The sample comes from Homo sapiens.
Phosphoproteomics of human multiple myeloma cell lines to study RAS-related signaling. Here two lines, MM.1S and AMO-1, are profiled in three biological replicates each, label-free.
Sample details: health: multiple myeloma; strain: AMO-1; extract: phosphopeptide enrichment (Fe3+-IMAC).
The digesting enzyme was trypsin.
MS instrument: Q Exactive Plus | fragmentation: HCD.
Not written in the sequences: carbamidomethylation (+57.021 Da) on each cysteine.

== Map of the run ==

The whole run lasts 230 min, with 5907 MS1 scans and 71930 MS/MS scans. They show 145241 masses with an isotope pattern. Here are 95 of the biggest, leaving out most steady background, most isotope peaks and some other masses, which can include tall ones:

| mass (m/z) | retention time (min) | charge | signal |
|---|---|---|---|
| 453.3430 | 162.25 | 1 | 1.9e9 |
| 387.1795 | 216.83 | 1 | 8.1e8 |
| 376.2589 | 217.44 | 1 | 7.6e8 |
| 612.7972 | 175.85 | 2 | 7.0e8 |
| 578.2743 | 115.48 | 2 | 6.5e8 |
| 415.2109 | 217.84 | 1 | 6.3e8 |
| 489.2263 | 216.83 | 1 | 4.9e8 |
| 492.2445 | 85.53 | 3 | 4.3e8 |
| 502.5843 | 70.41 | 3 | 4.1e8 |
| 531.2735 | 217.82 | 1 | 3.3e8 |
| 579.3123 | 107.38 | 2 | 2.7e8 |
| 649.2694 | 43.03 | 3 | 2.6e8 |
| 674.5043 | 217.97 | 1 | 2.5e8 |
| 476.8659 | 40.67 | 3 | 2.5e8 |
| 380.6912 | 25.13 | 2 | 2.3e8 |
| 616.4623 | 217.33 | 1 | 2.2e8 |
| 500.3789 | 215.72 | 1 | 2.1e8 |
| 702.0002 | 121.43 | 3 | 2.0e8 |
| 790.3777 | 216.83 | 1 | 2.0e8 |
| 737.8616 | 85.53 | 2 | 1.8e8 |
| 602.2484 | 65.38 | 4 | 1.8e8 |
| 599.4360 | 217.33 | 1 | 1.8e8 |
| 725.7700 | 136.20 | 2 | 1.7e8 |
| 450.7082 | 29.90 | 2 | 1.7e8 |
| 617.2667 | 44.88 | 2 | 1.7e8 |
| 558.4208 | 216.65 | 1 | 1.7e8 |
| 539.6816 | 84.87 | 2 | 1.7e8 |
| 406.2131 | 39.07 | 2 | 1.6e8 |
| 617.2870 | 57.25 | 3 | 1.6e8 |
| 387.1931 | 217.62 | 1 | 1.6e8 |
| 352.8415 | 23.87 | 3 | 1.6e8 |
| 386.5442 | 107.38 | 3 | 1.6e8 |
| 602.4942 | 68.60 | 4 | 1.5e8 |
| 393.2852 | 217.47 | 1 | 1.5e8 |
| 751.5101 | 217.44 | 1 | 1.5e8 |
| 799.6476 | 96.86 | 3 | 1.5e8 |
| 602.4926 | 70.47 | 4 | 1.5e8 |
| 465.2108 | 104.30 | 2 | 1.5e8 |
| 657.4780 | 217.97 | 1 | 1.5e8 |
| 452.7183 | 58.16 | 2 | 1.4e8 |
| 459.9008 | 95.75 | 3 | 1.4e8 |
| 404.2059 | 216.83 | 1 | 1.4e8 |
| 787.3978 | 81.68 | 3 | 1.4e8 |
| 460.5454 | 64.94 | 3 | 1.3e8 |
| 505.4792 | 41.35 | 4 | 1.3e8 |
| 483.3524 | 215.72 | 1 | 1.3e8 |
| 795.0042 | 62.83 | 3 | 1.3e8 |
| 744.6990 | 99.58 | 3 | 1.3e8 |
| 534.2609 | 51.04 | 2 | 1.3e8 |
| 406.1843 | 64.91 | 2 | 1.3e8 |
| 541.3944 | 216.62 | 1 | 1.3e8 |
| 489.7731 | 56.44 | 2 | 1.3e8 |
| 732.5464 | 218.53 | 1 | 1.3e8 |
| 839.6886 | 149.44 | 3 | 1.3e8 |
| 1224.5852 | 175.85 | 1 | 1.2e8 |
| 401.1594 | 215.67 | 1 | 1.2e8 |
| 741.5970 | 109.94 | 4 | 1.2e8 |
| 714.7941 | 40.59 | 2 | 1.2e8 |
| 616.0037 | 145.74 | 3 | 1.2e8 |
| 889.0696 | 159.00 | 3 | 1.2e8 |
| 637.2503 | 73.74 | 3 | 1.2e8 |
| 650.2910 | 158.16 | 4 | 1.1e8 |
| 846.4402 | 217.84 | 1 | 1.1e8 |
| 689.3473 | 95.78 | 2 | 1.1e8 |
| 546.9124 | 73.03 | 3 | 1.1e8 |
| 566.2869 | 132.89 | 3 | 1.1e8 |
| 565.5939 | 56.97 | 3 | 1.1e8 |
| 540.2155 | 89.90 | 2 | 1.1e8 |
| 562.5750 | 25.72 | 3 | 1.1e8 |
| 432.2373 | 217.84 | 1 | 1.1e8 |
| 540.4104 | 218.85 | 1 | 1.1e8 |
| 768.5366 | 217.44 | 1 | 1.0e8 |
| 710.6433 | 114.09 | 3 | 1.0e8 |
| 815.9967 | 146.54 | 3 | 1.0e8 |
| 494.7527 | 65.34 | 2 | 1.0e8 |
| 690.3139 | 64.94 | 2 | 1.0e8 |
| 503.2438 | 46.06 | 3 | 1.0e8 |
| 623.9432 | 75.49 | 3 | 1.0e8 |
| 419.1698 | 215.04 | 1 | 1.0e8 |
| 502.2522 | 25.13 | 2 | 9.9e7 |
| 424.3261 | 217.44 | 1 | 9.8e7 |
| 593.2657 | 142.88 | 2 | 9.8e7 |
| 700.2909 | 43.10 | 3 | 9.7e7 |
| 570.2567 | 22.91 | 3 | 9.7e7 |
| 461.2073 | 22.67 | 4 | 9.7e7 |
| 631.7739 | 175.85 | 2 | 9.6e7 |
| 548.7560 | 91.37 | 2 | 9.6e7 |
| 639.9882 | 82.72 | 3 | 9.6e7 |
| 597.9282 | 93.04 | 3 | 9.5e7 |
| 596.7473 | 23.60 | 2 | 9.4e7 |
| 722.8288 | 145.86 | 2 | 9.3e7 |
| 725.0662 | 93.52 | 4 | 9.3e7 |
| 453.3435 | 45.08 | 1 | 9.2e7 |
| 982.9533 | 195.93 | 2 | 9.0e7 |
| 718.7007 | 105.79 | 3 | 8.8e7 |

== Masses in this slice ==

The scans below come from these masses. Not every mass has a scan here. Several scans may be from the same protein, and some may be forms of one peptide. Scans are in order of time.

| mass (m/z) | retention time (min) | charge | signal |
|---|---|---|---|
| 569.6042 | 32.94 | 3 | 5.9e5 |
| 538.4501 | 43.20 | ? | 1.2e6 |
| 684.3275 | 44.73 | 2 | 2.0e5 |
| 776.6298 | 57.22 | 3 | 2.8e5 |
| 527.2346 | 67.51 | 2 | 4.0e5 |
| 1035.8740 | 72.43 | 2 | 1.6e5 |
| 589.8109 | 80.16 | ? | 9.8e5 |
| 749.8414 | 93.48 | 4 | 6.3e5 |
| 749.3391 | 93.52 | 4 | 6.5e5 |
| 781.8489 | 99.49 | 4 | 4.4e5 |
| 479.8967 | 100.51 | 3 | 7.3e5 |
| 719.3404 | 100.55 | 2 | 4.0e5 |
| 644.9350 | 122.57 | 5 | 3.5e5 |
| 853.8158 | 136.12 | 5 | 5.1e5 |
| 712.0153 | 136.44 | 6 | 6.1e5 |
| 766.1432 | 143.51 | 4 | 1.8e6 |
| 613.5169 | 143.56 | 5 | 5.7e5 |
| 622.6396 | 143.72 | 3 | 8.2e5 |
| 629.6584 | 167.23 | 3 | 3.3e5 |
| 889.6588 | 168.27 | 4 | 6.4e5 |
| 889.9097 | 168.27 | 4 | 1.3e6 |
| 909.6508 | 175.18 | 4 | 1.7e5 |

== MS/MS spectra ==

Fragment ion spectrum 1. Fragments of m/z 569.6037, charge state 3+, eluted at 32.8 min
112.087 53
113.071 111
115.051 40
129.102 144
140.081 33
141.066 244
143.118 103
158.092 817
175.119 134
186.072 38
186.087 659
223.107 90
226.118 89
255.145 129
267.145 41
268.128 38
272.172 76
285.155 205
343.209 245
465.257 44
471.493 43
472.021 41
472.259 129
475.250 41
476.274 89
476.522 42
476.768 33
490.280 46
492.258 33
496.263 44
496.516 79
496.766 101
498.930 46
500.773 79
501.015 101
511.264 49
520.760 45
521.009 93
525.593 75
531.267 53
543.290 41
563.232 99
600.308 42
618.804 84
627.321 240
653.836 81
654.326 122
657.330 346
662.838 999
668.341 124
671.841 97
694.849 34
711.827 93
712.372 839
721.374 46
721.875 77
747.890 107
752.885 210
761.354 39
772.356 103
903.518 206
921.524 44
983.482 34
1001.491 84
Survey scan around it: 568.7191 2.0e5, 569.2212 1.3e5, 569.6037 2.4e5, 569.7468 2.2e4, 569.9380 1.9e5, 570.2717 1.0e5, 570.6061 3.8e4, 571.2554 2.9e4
Top hit: NAVAGRAS[Phospho]KDGGAEAPR
ID confidence: confident, 99%
Next best: none close
What each peak is: 175.119 [y1 +R] | 272.172 [y2 +P] | 343.209 [y3 +A] | 472.259 [y4 +E] | 543.290 [y5 +A] | 600.308 [y6 +G] | 657.330 [y7 +G] | 772.356 [y8 +D] | 711.827 [y14²⁺] | 761.354 [y15²⁺ +V] | 186.087 [b2 +NA] | 285.155 [b3 +V] | 255.145 [y2-NH3] | 520.760 [y11-H3PO4²⁺] | 627.321 [y13-H3PO4²⁺] | 662.838 [y14-H3PO4²⁺] | 712.372 [y15-H3PO4²⁺] | 747.890 [y16-H3PO4²⁺] | 267.145 [b3-H2O] | 268.128 [b3-NH3] | 158.092 [a2] | 115.051 [int(GG)] | 112.087 [imm R-NH3]

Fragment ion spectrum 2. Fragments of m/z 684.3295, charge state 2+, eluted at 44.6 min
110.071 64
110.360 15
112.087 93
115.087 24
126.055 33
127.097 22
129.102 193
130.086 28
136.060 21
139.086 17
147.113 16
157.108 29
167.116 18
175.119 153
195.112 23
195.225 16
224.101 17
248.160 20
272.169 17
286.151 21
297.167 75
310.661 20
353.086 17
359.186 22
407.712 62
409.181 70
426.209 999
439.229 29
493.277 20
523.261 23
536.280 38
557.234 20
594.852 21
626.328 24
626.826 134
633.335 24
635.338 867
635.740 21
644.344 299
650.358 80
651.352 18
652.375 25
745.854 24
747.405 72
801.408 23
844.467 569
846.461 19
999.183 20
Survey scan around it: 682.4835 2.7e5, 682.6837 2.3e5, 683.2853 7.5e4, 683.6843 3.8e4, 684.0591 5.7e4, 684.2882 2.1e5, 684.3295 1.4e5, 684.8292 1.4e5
Top hit: REGT[Phospho]PPPPPPSR
ID confidence: confident, 99%
Next best: none close
What each peak is: 175.119 [y1 +R] | 650.358 [y6] | 747.405 [y7 +P] | 844.467 [y8 +P] | 286.151 [b2 +RE] | 157.108 [y1-H2O] | 439.229 [y4-NH3] | 536.280 [y5-NH3] | 633.335 [y6-NH3] | 426.209 [b4-H3PO4] | 523.261 [b5-H3PO4] | 310.661 [b6-H3PO4²⁺] | 359.186 [b7-H3PO4²⁺] | 407.712 [b8-H3PO4²⁺] | 635.338 [precursor-H3PO4²⁺] | 167.116 [int(PP-CO)] | 195.112 [int(PP)] | 112.087 [imm R-NH3]

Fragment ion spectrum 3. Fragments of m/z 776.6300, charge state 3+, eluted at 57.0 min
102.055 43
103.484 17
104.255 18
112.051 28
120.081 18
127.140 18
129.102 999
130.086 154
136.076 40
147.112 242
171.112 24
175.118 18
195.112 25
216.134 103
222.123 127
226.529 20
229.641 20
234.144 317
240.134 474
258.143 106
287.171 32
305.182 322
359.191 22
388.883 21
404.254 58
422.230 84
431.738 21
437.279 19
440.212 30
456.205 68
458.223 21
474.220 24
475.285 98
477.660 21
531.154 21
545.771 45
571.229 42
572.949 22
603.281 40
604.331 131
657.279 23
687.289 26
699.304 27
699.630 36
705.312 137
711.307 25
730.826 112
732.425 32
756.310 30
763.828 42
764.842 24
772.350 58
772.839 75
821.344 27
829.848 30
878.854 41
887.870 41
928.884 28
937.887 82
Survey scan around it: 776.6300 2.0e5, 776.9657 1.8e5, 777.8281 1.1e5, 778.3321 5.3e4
Top hit: EKTDDT[Phospho]S[Phospho]GEDNDEKEAVASK
ID confidence: confident, 99%
Next best: none close
What each peak is: 147.112 [y1 +K] | 234.144 [y2 +S] | 305.182 [y3 +A] | 404.254 [y4 +V] | 475.285 [y5 +A] | 604.331 [y6 +E] | 732.425 [y7 +K] | 545.771 [y10²⁺ +NDE] | 603.281 [y11²⁺ +D] | 258.143 [b2 +EK] | 359.191 [b3 +T] | 474.220 [b4 +D] | 129.102 [y1-H2O] | 130.086 [y1-NH3] | 216.134 [y2-H2O] | 287.171 [y3-H2O] | 422.230 [y8-H2O²⁺] | 730.826 [y14-H3PO4²⁺] | 821.344 [y15-H3PO4²⁺] | 878.854 [y16-H3PO4²⁺] | 240.134 [b2-H2O] | 456.205 [b4-H2O] | 571.229 [b5-H2O] | 102.055 [a1] | 171.112 [int(AV)] | 458.223 [int(EKEA)]

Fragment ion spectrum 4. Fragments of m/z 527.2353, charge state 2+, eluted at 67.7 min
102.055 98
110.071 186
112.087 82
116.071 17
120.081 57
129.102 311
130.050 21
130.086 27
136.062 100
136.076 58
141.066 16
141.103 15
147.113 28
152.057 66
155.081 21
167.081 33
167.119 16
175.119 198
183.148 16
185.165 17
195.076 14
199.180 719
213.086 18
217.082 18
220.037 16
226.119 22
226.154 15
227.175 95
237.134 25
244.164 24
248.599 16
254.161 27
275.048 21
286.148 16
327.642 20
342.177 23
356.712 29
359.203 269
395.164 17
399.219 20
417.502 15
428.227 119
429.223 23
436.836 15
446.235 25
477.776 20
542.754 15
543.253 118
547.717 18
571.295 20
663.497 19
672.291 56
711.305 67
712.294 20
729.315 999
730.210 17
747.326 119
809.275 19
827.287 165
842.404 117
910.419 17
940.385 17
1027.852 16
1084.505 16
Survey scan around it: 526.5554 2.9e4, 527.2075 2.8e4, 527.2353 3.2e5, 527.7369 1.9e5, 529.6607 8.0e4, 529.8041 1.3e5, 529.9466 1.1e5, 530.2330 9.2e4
Top hit: IIGEDS[Phospho]PSR
ID confidence: confident, 98%
Next best: none close
What each peak is: 175.119 [y1 +R] | 359.203 [y3 +PS] | 827.287 [y7] | 227.175 [b2 +II] | 342.177 [y3-NH3] | 428.227 [y4-H3PO4] | 543.253 [y5-H3PO4] | 672.291 [y6-H3PO4] | 729.315 [y7-H3PO4] | 809.275 [y7-H2O] | 842.404 [y8-H3PO4] | 199.180 [a2] | 102.055 [imm E] | 112.087 [imm R-NH3]

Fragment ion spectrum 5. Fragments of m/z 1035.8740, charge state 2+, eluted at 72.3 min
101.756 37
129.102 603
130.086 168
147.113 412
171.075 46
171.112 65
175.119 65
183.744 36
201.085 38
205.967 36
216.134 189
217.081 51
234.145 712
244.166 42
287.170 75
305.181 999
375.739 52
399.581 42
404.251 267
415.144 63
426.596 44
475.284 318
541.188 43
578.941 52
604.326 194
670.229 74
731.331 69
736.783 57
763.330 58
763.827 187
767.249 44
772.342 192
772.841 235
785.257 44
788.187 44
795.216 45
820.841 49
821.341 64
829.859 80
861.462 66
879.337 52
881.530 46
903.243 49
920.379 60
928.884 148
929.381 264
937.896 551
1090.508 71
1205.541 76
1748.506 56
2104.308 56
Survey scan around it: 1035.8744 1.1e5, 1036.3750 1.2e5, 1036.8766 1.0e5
Relative to scan 3, the neutral mass is about 257.13 Da lighter. Shared peaks include that scan's y1, y2, y3, y4, y5 and y6. Shifted by that mass: that scan's b4 to 217.081 (b2 here).
Top hit: TDDT[Phospho]S[Phospho]GEDNDEKEAVASK
ID confidence: confident, 98%
Next best: none close
What each peak is: 147.113 [y1 +K] | 234.145 [y2 +S] | 305.181 [y3 +A] | 404.251 [y4 +V] | 475.284 [y5 +A] | 604.326 [y6 +E] | 861.462 [y8 +EK] | 1205.541 [y11 +DND] | 217.081 [b2 +TD] | 129.102 [y1-H2O] | 130.086 [y1-NH3] | 216.134 [y2-H2O] | 287.170 [y3-H2O] | 821.341 [y15-H3PO4²⁺] | 415.144 [b4-H3PO4] | 785.257 [b14-H3PO4²⁺] | 171.112 [int(AV)] | 201.085 [int(EA)]

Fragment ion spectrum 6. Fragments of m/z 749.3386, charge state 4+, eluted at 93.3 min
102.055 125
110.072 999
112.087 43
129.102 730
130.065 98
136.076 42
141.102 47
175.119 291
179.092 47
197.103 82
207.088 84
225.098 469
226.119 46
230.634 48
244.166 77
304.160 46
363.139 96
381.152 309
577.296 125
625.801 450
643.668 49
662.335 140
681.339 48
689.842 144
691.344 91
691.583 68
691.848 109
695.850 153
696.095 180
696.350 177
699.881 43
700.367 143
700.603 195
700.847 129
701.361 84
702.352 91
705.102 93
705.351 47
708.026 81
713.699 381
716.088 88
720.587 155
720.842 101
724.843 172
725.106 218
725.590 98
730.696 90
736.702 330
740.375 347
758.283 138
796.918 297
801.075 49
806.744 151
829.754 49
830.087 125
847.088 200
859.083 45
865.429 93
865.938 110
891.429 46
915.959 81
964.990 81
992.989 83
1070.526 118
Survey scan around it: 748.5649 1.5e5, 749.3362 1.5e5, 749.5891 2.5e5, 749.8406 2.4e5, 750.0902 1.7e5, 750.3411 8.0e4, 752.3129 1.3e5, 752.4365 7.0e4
Top hit: HSSS[Phospho]PLS[Phospho]PGGPTHLTKPTTTSSSERER
ID confidence: leaning, 80%
Next best: HSS[Phospho]SPLS[Phospho]PGGPTHLTKPTTTSSSERER (doubtful, 15%)
The site of the modification is ambiguous.
What each peak is (first sequence): 175.119 [y1 +R] | 304.160 [y2 +E] | 230.634 [y3²⁺ +R] | 197.103 [y4³⁺ +E] | 226.119 [y5³⁺ +S] | 625.801 [y11²⁺] | 689.842 [y12²⁺ +K] | 740.375 [y13²⁺ +T] | 796.918 [y14²⁺ +L] | 865.429 [y15²⁺ +H] | 577.296 [y15³⁺] | 915.959 [y16²⁺ +T] | 992.989 [y18²⁺ +GP] | 662.335 [y18³⁺] | 681.339 [y19³⁺ +G] | 713.699 [y20³⁺ +P] | 225.098 [b2 +HS] | 207.088 [b2-H2O] | 381.152 [b4-H3PO4] | 758.283 [b7-H3PO4] | 724.843 [precursor-H3PO4⁴⁺] | 102.055 [imm E] | 110.072 [imm H] | 112.087 [imm R-NH3] | 865.938 [y15²⁺ iso1]

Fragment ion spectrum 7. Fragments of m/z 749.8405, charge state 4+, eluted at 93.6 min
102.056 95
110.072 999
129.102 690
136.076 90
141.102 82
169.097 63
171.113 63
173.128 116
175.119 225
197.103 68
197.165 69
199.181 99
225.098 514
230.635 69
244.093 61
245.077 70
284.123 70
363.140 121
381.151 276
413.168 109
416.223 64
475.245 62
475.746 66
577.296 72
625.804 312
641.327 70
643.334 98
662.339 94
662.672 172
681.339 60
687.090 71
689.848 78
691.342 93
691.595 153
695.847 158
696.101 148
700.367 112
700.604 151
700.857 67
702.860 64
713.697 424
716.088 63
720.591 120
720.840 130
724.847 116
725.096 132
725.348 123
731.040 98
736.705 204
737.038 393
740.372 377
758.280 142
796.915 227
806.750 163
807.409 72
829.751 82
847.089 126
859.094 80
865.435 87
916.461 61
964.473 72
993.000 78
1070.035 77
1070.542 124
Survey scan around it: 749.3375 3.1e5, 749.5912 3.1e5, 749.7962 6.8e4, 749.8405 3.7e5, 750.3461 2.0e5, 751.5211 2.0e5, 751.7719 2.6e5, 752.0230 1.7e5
Top hit: HSSS[Phospho]PLS[Phospho]PGGPTHLTKPTTTSSSERER selected as M+2
ID confidence: leaning, 80%
Next best: HSS[Phospho]SPLS[Phospho]PGGPTHLTKPTTTSSSERER selected as M+2 (doubtful, 15%)
The site of the modification is ambiguous.
What each peak is (first sequence): 175.119 [y1 +R] | 230.635 [y3²⁺ +RE] | 197.103 [y4³⁺ +E] | 625.804 [y11²⁺] | 689.848 [y12²⁺ +K] | 740.372 [y13²⁺ +T] | 796.915 [y14²⁺ +L] | 865.435 [y15²⁺ +H] | 577.296 [y15³⁺] | 643.334 [y17³⁺ +PT] | 993.000 [y18²⁺ +G] | 662.339 [y18³⁺] | 681.339 [y19³⁺ +G] | 1070.035 [y20²⁺ +P] | 713.697 [y20³⁺] | 225.098 [b2 +HS] | 381.151 [b4-H3PO4] | 758.280 [b7-H3PO4] | 724.847 [precursor-H3PO4⁴⁺] | 102.056 [imm E] | 110.072 [imm H] | 662.672 [y18³⁺ iso1] | 725.096 [precursor-H3PO4⁴⁺ iso1] | 725.348 [precursor-H3PO4⁴⁺ iso2] | 1070.542 [y20²⁺ iso1]

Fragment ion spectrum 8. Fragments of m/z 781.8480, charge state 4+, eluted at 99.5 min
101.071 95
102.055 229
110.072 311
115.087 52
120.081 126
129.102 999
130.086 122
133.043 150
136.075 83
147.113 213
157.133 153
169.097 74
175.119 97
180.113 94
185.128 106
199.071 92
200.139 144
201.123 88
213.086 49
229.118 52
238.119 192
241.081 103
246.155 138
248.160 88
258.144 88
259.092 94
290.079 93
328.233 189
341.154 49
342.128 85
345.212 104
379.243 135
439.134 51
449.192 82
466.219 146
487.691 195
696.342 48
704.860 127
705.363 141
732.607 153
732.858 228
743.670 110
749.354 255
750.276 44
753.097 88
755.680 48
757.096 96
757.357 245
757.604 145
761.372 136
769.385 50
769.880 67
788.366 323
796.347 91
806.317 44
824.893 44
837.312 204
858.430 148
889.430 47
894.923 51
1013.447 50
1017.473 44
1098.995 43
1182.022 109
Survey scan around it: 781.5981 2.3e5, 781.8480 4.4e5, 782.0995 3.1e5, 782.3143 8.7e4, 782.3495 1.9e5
Top hit: KAKS[Phospho]PAPGLASGDRPPS[Phospho]VSSVHSEGDCNR selected as M+1
ID confidence: doubtful, 20%
Next best: KAKS[Phospho]PAPGLASGDRPPSVS[Phospho]SVHSEGDCNR selected as M+1 (doubtful, 20%); KAKS[Phospho]PAPGLAS[Phospho]GDRPPSVSSVHSEGDCNR selected as M+1 (doubtful, 20%); KAKS[Phospho]PAPGLASGDRPPSVSS[Phospho]VHSEGDCNR selected as M+1 (doubtful, 15%)
The site of the modification is ambiguous.
What each peak is (first sequence): 175.119 [y1 +R] | 449.192 [y3 +CN] | 750.276 [y6 +EGD] | 837.312 [y7 +S] | 487.691 [y8²⁺ +H] | 200.139 [b2 +KA] | 328.233 [b3 +K] | 757.096 [precursor-H3PO4⁴⁺] | 102.055 [imm E] | 110.072 [imm H] | 133.043 [imm C(cam)]

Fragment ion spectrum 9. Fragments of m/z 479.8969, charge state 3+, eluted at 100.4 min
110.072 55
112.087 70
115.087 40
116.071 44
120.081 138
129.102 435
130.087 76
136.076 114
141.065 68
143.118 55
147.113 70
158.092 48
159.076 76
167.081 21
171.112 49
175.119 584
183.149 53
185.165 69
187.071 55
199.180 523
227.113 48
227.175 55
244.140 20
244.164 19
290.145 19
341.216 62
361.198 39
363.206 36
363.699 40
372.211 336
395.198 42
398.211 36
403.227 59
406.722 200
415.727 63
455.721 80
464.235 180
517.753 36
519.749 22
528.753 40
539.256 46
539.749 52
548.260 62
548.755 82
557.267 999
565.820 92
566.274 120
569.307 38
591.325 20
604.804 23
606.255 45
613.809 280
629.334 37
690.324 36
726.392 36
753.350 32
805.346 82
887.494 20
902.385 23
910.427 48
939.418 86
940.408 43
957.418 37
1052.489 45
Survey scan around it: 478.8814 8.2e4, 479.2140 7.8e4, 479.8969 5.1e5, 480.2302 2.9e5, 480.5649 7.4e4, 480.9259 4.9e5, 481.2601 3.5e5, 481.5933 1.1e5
Top hit: IIGEDS[Phospho]PSRLDR
ID confidence: confident, 99%
Next best: none close
What each peak is: 175.119 [y1 +R] | 290.145 [y2 +D] | 403.227 [y3 +L] | 372.211 [y6²⁺ +PSR] | 606.255 [y10²⁺] | 227.175 [b2 +II] | 158.092 [y1-NH3] | 629.334 [y5-NH3] | 726.392 [y6-NH3] | 363.206 [y6-H2O²⁺] | 363.699 [y6-NH3²⁺] | 406.722 [y7-H3PO4²⁺] | 464.235 [y8-H3PO4²⁺] | 528.753 [y9-H3PO4²⁺] | 557.267 [y10-H3PO4²⁺] | 613.809 [y11-H3PO4²⁺] | 199.180 [a2] | 143.118 [int(IG-CO)] | 159.076 [int(GE-CO)] | 171.112 [int(IG)] | 187.071 [int(GE)] | 244.140 [int(SR)] | 569.307 [int(PSRLD)] | 112.087 [imm R-NH3]

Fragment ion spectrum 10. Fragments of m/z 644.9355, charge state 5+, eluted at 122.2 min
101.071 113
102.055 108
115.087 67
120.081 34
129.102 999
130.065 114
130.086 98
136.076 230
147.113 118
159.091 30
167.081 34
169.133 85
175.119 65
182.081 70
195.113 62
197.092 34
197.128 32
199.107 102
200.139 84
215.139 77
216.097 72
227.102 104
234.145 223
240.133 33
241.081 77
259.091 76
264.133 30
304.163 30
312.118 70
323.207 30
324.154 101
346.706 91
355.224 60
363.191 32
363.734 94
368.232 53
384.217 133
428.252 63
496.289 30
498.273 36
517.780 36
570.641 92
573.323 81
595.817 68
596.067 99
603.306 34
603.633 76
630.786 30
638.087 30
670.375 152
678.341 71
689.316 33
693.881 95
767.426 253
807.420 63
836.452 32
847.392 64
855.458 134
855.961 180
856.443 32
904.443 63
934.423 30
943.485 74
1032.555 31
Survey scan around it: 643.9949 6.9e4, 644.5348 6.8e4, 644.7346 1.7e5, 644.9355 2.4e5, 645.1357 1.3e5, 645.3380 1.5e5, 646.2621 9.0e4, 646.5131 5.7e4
Top hit: KKQQQLEEEAAKPPEPEKPVS[Phospho]PPPIESK selected as M+2
ID confidence: fairly confident, 90%
Next best: none close
What each peak is: 147.113 [y1 +K] | 234.145 [y2 +S] | 363.191 [y3 +E] | 573.323 [y5 +PI] | 670.375 [y6 +P] | 767.426 [y7 +P] | 384.217 [y7²⁺] | 934.423 [y8 +S[Phospho]] | 904.443 [y16²⁺] | 603.306 [y16³⁺] | 129.102 [b2²⁺ +KK] | 130.086 [y1-NH3] | 836.452 [y8-H3PO4] | 1032.555 [y10-H3PO4] | 693.881 [y13-H3PO4²⁺] | 855.458 [y16-H3PO4²⁺] | 368.232 [b3-NH3] | 496.289 [b4-NH3] | 169.133 [int(PV-CO)] | 195.113 [int(PP)] | 197.128 [int(PV)] | 199.107 [int(PE-CO)] | 200.139 [int(AK)] | 227.102 [int(PE)] | 241.081 [int(EE-H2O)] | 259.091 [int(EE)] | 323.207 [int(KPP)] | 324.154 [int(PPE)] | 678.341 [int(PPEPEK)] | 101.071 [imm Q] | 102.055 [imm E] | 855.961 [y16-H3PO4²⁺ iso1]

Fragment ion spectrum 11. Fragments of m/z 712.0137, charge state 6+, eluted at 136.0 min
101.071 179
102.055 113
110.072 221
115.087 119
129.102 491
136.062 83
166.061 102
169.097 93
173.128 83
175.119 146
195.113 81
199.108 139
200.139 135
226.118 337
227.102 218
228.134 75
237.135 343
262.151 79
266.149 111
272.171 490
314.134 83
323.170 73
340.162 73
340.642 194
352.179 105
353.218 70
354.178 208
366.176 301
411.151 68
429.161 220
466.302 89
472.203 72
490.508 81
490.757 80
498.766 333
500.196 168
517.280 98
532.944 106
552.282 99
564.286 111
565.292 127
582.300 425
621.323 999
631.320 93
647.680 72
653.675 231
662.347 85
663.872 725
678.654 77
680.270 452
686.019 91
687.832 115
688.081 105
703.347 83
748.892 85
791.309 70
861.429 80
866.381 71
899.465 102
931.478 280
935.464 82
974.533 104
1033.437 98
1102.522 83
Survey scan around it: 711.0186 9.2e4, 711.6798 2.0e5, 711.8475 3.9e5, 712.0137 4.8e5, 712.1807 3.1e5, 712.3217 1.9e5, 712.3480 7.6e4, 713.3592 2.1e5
Top hit: VHEPPREDAAPTKPAPPAPPPPQNLQPESDAPQQPGSS[Phospho]PR selected as M+2
ID confidence: leaning, 75%
Next best: VHEPPREDAAPTKPAPPAPPPPQNLQPESDAPQQPGS[Phospho]SPR selected as M+2 (doubtful, 10%)
The site of the modification is ambiguous.
What each peak is (first sequence): 175.119 [y1 +R] | 272.171 [y2 +P] | 680.270 [y6] | 340.642 [y6²⁺] | 1033.437 [y9 +PQQ] | 237.135 [b2 +VH] | 366.176 [b3 +E] | 1102.522 [b10] | 532.944 [b15³⁺] | 565.292 [b16³⁺ +P] | 931.478 [b18²⁺ +PA] | 621.323 [b18³⁺] | 653.675 [b19³⁺ +P] | 686.019 [b20³⁺ +P] | 582.300 [y6-H3PO4] | 791.309 [y7-NH3] | 935.464 [y9-H3PO4] | 169.097 [int(AP)] | 195.113 [int(PP)] | 199.108 [int(PT)] | 200.139 [int(NL-CO)] | 226.118 [int(PQ)] | 227.102 [int(EP)] | 228.134 [int(NL)] | 266.149 [int(PAP)] | 314.134 [int(PES)] | 323.170 [int(PPQ)] | 340.162 [int(PQN)] | 354.178 [int(PQQ)] | 429.161 [int(PESD)] | 500.196 [int(PESDA)] | 517.280 [int(PPPPQ)] | 631.320 [int(PPPPQN)] | 101.071 [imm Q] | 102.055 [imm E] | 110.072 [imm H]

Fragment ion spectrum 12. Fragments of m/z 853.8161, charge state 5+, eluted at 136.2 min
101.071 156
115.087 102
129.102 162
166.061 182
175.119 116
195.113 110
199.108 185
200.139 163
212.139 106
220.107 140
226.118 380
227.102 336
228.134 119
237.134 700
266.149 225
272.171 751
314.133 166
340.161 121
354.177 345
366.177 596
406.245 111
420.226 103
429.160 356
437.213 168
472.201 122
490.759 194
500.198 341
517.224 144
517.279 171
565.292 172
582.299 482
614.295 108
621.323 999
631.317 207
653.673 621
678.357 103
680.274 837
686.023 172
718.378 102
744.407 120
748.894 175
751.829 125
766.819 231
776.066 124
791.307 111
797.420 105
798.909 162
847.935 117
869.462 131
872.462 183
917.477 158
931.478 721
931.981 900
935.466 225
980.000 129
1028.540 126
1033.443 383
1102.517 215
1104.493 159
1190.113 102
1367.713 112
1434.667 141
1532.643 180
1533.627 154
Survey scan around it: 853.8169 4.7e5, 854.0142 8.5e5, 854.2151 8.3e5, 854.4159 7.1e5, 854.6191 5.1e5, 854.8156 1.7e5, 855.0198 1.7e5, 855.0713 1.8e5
Top hit: VHEPPREDAAPTKPAPPAPPPPQNLQPESDAPQQPGSS[Phospho]PR
ID confidence: leaning, 75%
Next best: VHEPPREDAAPTKPAPPAPPPPQNLQPESDAPQQPGS[Phospho]SPR (doubtful, 15%)
The site of the modification is ambiguous.
What each peak is (first sequence): 175.119 [y1 +R] | 272.171 [y2 +P] | 680.274 [y6] | 1033.443 [y9 +PQQ] | 517.224 [y9²⁺] | 1532.643 [y14] | 766.819 [y14²⁺] | 237.134 [b2 +VH] | 366.177 [b3 +E] | 1102.517 [b10] | 798.909 [b15²⁺] | 565.292 [b16³⁺ +P] | 931.478 [b18²⁺ +PA] | 621.323 [b18³⁺] | 980.000 [b19²⁺ +P] | 653.673 [b19³⁺] | 1028.540 [b20²⁺ +P] | 686.023 [b20³⁺] | 718.378 [b21³⁺ +P] | 582.299 [y6-H3PO4] | 791.307 [y7-NH3] | 935.466 [y9-H3PO4] | 1434.667 [y14-H3PO4] | 195.113 [int(PP)] | 199.108 [int(PT)] | 200.139 [int(NL-CO)] | 226.118 [int(PQ)] | 227.102 [int(EP)] | 228.134 [int(NL)] | 266.149 [int(PAP)] | 314.133 [int(PES)] | 340.161 [int(PQN)] | 354.177 [int(PQQ)] | 420.226 [int(PPPQ)] | 429.160 [int(PESD)] | 437.213 [int(PPQN)] | 500.198 [int(PESDA)] | 517.279 [int(PPPPQ)] | 631.317 [int(PPPPQN)] | 678.357 [int(PPQNLQ)] | 101.071 [imm Q] | 931.981 [b18²⁺ iso1]

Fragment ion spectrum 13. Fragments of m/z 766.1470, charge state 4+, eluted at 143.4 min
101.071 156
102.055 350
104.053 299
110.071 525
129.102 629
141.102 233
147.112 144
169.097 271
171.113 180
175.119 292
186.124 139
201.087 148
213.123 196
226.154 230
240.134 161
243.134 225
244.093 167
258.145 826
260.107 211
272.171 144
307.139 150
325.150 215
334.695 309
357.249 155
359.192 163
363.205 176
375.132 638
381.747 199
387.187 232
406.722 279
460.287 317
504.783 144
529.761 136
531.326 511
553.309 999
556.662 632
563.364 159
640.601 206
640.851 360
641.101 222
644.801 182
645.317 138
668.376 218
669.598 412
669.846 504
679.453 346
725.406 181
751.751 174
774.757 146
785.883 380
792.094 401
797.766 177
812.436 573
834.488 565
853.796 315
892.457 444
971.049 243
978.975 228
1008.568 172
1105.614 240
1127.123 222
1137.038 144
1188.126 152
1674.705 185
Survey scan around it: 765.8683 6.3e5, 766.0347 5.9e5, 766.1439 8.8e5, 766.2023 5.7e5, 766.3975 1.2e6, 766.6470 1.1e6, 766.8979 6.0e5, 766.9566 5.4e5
Top hit: SGLEPASS[Phospho]PSKGSEPRPLVPPVSGHATIAR
ID confidence: leaning, 70%
Next best: SGLEPAS[Phospho]SPSKGSEPRPLVPPVSGHATIAR (doubtful, 15%)
The site of the modification is ambiguous.
What each peak is (first sequence): 175.119 [y1 +R] | 460.287 [y4 +TIA] | 531.326 [y5 +A] | 334.695 [y6²⁺ +H] | 725.406 [y7 +G] | 363.205 [y7²⁺] | 812.436 [y8 +S] | 406.722 [y8²⁺] | 504.783 [y10²⁺ +PV] | 1105.614 [y11 +P] | 553.309 [y11²⁺] | 834.488 [y16²⁺] | 556.662 [y16³⁺] | 1127.123 [y22²⁺] | 751.751 [y22³⁺] | 892.457 [y26³⁺] | 258.145 [b3 +SGL] | 387.187 [b4 +E] | 978.975 [b19²⁺] | 240.134 [b3-H2O] | 359.192 [a4] | 141.102 [int(PA-CO)] | 169.097 [int(PA)] | 171.113 [int(GL)] | 186.124 [int(KG)] | 243.134 [int(LE)] | 563.364 [int(PRPLV)] | 102.055 [imm E] | 110.071 [imm H]

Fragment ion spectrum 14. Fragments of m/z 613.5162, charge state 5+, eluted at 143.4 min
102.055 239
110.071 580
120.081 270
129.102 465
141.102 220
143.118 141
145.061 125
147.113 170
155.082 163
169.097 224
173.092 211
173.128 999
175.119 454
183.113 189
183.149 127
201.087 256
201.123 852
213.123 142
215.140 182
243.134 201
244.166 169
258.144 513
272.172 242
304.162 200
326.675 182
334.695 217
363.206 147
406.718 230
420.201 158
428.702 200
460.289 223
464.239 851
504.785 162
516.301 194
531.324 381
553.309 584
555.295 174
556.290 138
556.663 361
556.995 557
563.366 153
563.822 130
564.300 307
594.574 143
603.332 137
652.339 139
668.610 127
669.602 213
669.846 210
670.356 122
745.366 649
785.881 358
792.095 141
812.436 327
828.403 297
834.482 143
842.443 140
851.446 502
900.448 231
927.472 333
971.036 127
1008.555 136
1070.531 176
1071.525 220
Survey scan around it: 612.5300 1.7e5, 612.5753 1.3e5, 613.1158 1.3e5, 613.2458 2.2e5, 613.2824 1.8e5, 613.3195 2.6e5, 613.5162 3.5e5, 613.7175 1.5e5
Top hit: SGLEPASS[Phospho]PSKGSEPRPLVPPVSGHATIAR selected as M+2
ID confidence: tentative, 60%
Next best: SGLEPAS[Phospho]SPSKGSEPRPLVPPVSGHATIAR selected as M+2 (doubtful, 15%); SGLEPASSPS[Phospho]KGSEPRPLVPPVSGHATIAR selected as M+2 (doubtful, 10%)
The site of the modification is ambiguous.
What each peak is (first sequence): 175.119 [y1 +R] | 460.289 [y4 +TIA] | 531.324 [y5 +A] | 334.695 [y6²⁺ +H] | 363.206 [y7²⁺ +G] | 812.436 [y8 +S] | 406.718 [y8²⁺] | 1008.555 [y10 +PV] | 504.785 [y10²⁺] | 553.309 [y11²⁺ +P] | 834.482 [y16²⁺] | 556.663 [y16³⁺] | 971.036 [y19²⁺ +GSE] | 145.061 [b2 +SG] | 258.144 [b3 +L] | 563.366 [int(PRPLV)] | 102.055 [imm E] | 110.071 [imm H] | 556.995 [y16³⁺ iso1]

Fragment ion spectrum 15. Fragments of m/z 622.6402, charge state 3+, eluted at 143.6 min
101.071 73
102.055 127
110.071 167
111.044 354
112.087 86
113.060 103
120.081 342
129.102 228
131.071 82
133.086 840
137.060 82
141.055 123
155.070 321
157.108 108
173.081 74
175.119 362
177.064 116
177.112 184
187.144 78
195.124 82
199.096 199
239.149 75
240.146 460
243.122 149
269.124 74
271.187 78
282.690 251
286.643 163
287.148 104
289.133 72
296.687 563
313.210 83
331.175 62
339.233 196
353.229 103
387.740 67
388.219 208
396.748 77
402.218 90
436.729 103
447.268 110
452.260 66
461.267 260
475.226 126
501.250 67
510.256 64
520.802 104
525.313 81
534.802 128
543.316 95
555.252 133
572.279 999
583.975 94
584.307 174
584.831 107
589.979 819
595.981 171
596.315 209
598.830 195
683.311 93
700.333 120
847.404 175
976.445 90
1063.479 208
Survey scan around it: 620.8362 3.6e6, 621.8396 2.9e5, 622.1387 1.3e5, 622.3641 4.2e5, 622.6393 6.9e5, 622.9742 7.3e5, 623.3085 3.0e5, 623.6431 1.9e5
Top hit: RRPS[Phospho]LLSEFQPGNER
ID confidence: confident, 99%
Next best: none close
What each peak is: 175.119 [y1 +R] | 475.226 [y4 +GNE] | 572.279 [y5 +P] | 286.643 [y5²⁺] | 700.333 [y6 +Q] | 847.404 [y7 +F] | 976.445 [y8 +E] | 1063.479 [y9 +S] | 313.210 [b2 +RR] | 157.108 [b2²⁺] | 289.133 [b4²⁺ +PS[Phospho]] | 402.218 [b6²⁺ +LL] | 510.256 [b8²⁺ +SE] | 555.252 [y5-NH3] | 683.311 [y6-NH3] | 240.146 [b4-H3PO4²⁺] | 296.687 [b5-H3PO4²⁺] | 353.229 [b6-H3PO4²⁺] | 396.748 [b7-H3PO4²⁺] | 436.729 [b7-H2O²⁺] | 461.267 [b8-H3PO4²⁺] | 501.250 [b8-H2O²⁺] | 534.802 [b9-H3PO4²⁺] | 598.830 [b10-H3PO4²⁺] | 589.979 [precursor-H3PO4³⁺] | 269.124 [int(PGN)] | 101.071 [imm Q] | 102.055 [imm E] | 112.087 [imm R-NH3] | 120.081 [imm F]

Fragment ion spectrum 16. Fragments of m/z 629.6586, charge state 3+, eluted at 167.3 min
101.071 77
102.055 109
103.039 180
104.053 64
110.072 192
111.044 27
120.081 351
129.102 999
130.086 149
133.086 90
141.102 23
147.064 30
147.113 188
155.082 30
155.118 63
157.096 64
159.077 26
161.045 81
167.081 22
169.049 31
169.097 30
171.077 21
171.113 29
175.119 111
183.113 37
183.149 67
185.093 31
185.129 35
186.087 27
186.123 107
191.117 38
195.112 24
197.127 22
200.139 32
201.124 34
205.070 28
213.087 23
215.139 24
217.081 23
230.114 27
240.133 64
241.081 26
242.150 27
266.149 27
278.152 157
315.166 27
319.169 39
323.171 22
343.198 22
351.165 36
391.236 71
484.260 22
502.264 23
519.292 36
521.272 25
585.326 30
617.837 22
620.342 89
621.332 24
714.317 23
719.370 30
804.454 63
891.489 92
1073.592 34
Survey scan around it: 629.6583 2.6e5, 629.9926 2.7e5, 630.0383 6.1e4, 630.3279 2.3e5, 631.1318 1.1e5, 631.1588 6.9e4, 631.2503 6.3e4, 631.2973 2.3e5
Top hit: KATEGKTS[Phospho]LSALTQLMK
ID confidence: tentative, 60%
Next best: KATEGKT[Phospho]SLSALTQLMK (doubtful, 20%); KAT[Phospho]EGKTSLSALTQLMK (doubtful, 10%); KATEGKTSLS[Phospho]ALTQLMK (doubtful, 5%)
The site of the modification is ambiguous.
What each peak is (first sequence): 147.113 [y1 +K] | 278.152 [y2 +M] | 391.236 [y3 +L] | 519.292 [y4 +Q] | 620.342 [y5 +T] | 804.454 [y7 +AL] | 891.489 [y8 +S] | 200.139 [b2 +KA] | 129.102 [y1-H2O] | 130.086 [y1-NH3] | 502.264 [y4-NH3] | 1073.592 [y10-H3PO4] | 183.113 [b2-NH3] | 585.326 [b12-H3PO4²⁺] | 315.166 [int(EGK)] | 343.198 [int(LTQ)] | 101.071 [imm Q] | 102.055 [imm E] | 104.053 [imm M]

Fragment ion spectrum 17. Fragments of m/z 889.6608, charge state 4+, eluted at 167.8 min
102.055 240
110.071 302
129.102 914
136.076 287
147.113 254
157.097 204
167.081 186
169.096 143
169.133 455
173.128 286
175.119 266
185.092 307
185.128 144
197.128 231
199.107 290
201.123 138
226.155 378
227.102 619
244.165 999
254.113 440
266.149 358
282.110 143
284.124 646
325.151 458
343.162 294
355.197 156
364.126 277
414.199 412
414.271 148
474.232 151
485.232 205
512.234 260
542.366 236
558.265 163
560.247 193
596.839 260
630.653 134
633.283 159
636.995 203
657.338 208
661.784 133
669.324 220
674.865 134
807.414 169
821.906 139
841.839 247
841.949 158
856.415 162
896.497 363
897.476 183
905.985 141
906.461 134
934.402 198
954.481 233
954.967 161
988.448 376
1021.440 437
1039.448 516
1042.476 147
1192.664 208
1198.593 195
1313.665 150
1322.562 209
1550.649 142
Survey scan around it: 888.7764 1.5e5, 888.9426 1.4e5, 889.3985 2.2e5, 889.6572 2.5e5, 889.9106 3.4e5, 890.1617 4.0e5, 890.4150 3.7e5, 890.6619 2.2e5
Top hit: SLGYHGSSYSPEGVEPVS[Phospho]PVSS[Phospho]PSLTHDKGLPK
ID confidence: tentative, 60%
Next best: SLGYHGSSYSPEGVEPVS[Phospho]PVS[Phospho]SPSLTHDKGLPK (doubtful, 25%)
The site of the modification is ambiguous.
What each peak is (first sequence): 147.113 [y1 +K] | 244.165 [y2 +P] | 414.271 [y4 +GL] | 542.366 [y5 +K] | 1192.664 [y11] | 596.839 [y11²⁺] | 821.906 [y15²⁺] | 669.324 [y18³⁺ +PVS[Phospho]] | 201.123 [b2 +SL] | 558.265 [b5 +GYH] | 1039.448 [b10] | 633.283 [b12²⁺ +PE] | 1322.562 [b13 +G] | 661.784 [b13²⁺] | 129.102 [y1-H2O] | 226.155 [y2-H2O] | 674.865 [y13-H3PO4²⁺] | 856.415 [y16-H3PO4²⁺] | 954.481 [y18-H3PO4²⁺] | 934.402 [b9-H2O] | 1021.440 [b10-H2O] | 173.128 [a2] | 284.124 [int(PEG)] | 364.126 [int(PVS[Phospho])] | 512.234 [int(PEGVE)] | 560.247 [int(PVS[Phospho]PV)] | 102.055 [imm E] | 110.071 [imm H] | 136.076 [imm Y]

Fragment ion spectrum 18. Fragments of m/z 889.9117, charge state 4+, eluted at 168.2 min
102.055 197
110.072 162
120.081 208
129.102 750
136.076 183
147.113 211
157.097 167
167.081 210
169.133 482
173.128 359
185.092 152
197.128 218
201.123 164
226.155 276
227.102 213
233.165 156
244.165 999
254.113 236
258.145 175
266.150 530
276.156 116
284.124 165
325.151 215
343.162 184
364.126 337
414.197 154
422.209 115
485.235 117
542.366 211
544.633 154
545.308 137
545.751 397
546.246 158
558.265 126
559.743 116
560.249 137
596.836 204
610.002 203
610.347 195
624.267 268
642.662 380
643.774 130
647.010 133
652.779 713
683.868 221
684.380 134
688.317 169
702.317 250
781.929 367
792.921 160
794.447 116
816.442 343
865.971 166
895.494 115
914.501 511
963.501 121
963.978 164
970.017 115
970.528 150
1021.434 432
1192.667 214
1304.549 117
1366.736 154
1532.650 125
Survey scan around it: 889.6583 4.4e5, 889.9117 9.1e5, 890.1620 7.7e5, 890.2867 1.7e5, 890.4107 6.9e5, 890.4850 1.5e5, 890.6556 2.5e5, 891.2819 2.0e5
Top hit: SLGYHGSSYS[Phospho]PEGVEPVS[Phospho]PVSSPSLTHDKGLPK selected as M+1
ID confidence: leaning, 65%
Next best: SLGYHGSS[Phospho]YSPEGVEPVS[Phospho]PVSSPSLTHDKGLPK selected as M+1 (doubtful, 25%); SLGYHGS[Phospho]SYSPEGVEPVS[Phospho]PVSSPSLTHDKGLPK selected as M+1 (doubtful, 10%)
The site of the modification is ambiguous.
What each peak is (first sequence): 147.113 [y1 +K] | 244.165 [y2 +P] | 542.366 [y5 +KGL] | 794.447 [y7 +HD] | 895.494 [y8 +T] | 1192.667 [y11 +PSL] | 596.836 [y11²⁺] | 1366.736 [y13 +SS] | 683.868 [y13²⁺] | 781.929 [y15²⁺ +PV] | 642.662 [y18³⁺ +PVS[Phospho]] | 201.123 [b2 +SL] | 258.145 [b3 +G] | 558.265 [b5 +YH] | 702.317 [b7 +GS] | 129.102 [y1-H2O] | 226.155 [y2-H2O] | 816.442 [y16-H3PO4²⁺] | 865.971 [y17-H3PO4²⁺] | 914.501 [y18-H3PO4²⁺] | 1021.434 [b10-H3PO4] | 559.743 [b11-H3PO4²⁺] | 624.267 [b12-H3PO4²⁺] | 1304.549 [b13-H3PO4] | 652.779 [b13-H3PO4²⁺] | 1532.650 [b15-H3PO4] | 173.128 [a2] | 157.097 [int(GV)] | 167.081 [int(SP-H2O)] | 169.133 [int(PV-CO)] | 185.092 [int(SP)] | 197.128 [int(PV)] | 227.102 [int(PE)] | 284.124 [int(PEG)] | 364.126 [int(PVS[Phospho])] | 560.249 [int(PVS[Phospho]PV)] | 102.055 [imm E] | 110.072 [imm H] | 136.076 [imm Y]

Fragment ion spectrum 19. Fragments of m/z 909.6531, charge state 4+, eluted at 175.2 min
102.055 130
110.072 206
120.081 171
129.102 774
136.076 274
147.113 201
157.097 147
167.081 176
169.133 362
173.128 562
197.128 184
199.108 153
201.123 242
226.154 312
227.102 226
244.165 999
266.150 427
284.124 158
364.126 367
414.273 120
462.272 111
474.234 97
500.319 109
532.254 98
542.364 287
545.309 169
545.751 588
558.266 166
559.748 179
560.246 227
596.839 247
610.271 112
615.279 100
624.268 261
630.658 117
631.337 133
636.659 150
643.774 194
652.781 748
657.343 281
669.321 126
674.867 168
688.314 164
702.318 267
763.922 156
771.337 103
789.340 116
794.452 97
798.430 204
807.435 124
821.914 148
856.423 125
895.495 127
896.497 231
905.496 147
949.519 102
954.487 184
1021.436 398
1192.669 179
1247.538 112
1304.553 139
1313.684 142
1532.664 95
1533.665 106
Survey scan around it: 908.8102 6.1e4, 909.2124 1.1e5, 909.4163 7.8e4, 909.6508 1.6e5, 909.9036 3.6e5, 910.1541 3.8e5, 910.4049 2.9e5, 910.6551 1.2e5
Top hit: SLGYHGSSYS[Phospho]PEGVEPVS[Phospho]PVS[Phospho]SPSLTHDKGLPK
ID confidence: confident, 98%
Next best: none close
What each peak is: 147.113 [y1 +K] | 244.165 [y2 +P] | 414.273 [y4 +GL] | 542.364 [y5 +K] | 794.452 [y7 +HD] | 895.495 [y8 +T] | 1192.669 [y11 +PSL] | 596.839 [y11²⁺] | 821.914 [y15²⁺] | 669.321 [y18³⁺ +PVS[Phospho]] | 201.123 [b2 +SL] | 558.266 [b5 +GYH] | 615.279 [b6 +G] | 702.318 [b7 +S] | 789.340 [b8 +S] | 129.102 [y1-H2O] | 226.154 [y2-H2O] | 631.337 [y12-H2O²⁺] | 674.867 [y13-H3PO4²⁺] | 856.423 [y16-H3PO4²⁺] | 954.487 [y18-H3PO4²⁺] | 771.337 [b8-H2O] | 1021.436 [b10-H3PO4] | 559.748 [b11-H3PO4²⁺] | 1247.538 [b12-H3PO4] | 624.268 [b12-H3PO4²⁺] | 1304.553 [b13-H3PO4] | 652.781 [b13-H3PO4²⁺] | 1532.664 [b15-H3PO4] | 173.128 [a2] | 157.097 [int(GV)] | 169.133 [int(PV-CO)] | 197.128 [int(PV)] | 199.108 [int(PE-CO)] | 227.102 [int(PE)] | 284.124 [int(PEG)] | 364.126 [int(PVS[Phospho])] | 560.246 [int(PVS[Phospho]PV)] | 102.055 [imm E] | 110.072 [imm H] | 136.076 [imm Y] | 1533.665 [b15-H3PO4 iso1]

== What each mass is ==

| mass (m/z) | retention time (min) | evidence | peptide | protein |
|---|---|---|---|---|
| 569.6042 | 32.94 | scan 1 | NAVAGRAS[Phospho]KDGGAEAPR | EHBP1L1 |
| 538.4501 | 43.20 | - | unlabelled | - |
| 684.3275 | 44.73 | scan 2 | REGT[Phospho]PPPPPPSR | NCOR2 |
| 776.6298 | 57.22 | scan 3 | EKTDDT[Phospho]S[Phospho]GEDNDEKEAVASK | NCOR2 |
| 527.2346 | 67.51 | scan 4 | IIGEDS[Phospho]PSR | NCOR2 |
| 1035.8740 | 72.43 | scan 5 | TDDT[Phospho]S[Phospho]GEDNDEKEAVASK | NCOR2 |
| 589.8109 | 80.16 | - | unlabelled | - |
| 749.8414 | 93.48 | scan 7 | HSSS[Phospho]PLS[Phospho]PGGPTHLTKPTTTSSSERER selected as M+2 (site uncertain) | NCOR2 |
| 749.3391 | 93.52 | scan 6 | HSSS[Phospho]PLS[Phospho]PGGPTHLTKPTTTSSSERER (site uncertain) | NCOR2 |
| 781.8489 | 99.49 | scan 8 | KAKS[Phospho]PAPGLASGDRPPS[Phospho]VSSVHSEGDCNR selected as M+1 (only a guess) | NCOR2, if the peptide is right |
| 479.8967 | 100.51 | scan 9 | IIGEDS[Phospho]PSRLDR | NCOR2 |
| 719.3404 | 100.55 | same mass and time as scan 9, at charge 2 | IIGEDS[Phospho]PSRLDR | NCOR2 |
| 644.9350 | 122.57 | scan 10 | KKQQQLEEEAAKPPEPEKPVS[Phospho]PPPIESK selected as M+2 | NCOR2 |
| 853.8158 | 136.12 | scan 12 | VHEPPREDAAPTKPAPPAPPPPQNLQPESDAPQQPGSS[Phospho]PR (site uncertain) | NCOR2 |
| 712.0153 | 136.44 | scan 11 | VHEPPREDAAPTKPAPPAPPPPQNLQPESDAPQQPGSS[Phospho]PR selected as M+2 (site uncertain) | NCOR2 |
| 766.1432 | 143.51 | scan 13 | SGLEPASS[Phospho]PSKGSEPRPLVPPVSGHATIAR (site uncertain) | NCOR2 |
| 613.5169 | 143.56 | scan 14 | SGLEPASS[Phospho]PSKGSEPRPLVPPVSGHATIAR selected as M+2 (site uncertain) | NCOR2 |
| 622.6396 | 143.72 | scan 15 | RRPS[Phospho]LLSEFQPGNER | NCOR2 |
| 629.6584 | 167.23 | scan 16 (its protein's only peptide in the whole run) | KATEGKTS[Phospho]LSALTQLMK (site uncertain) | STXBP3 (rests on one peptide) |
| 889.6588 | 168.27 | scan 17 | SLGYHGSSYSPEGVEPVS[Phospho]PVSS[Phospho]PSLTHDKGLPK (site uncertain) | NCOR2 |
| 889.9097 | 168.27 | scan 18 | SLGYHGSSYS[Phospho]PEGVEPVS[Phospho]PVSSPSLTHDKGLPK selected as M+1 (site uncertain) | NCOR2 |
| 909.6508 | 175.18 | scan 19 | SLGYHGSSYS[Phospho]PEGVEPVS[Phospho]PVS[Phospho]SPSLTHDKGLPK | NCOR2 |

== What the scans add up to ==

- Scans 2, 3, 4, 5, 6, 7, 9, 10, 11, 12, 13, 14, 15, 17, 18 and 19: 11 peptides of Nuclear receptor corepressor 2 (NCOR2, Q9Y618). These scans cover residues 64-78, 195-222, 548-567, 981-1020, 1246-1257, 1380-1391, 1772-1798, 1964-1993 and 2037-2069 of its 2514 residues. Scan 8 may belong here too.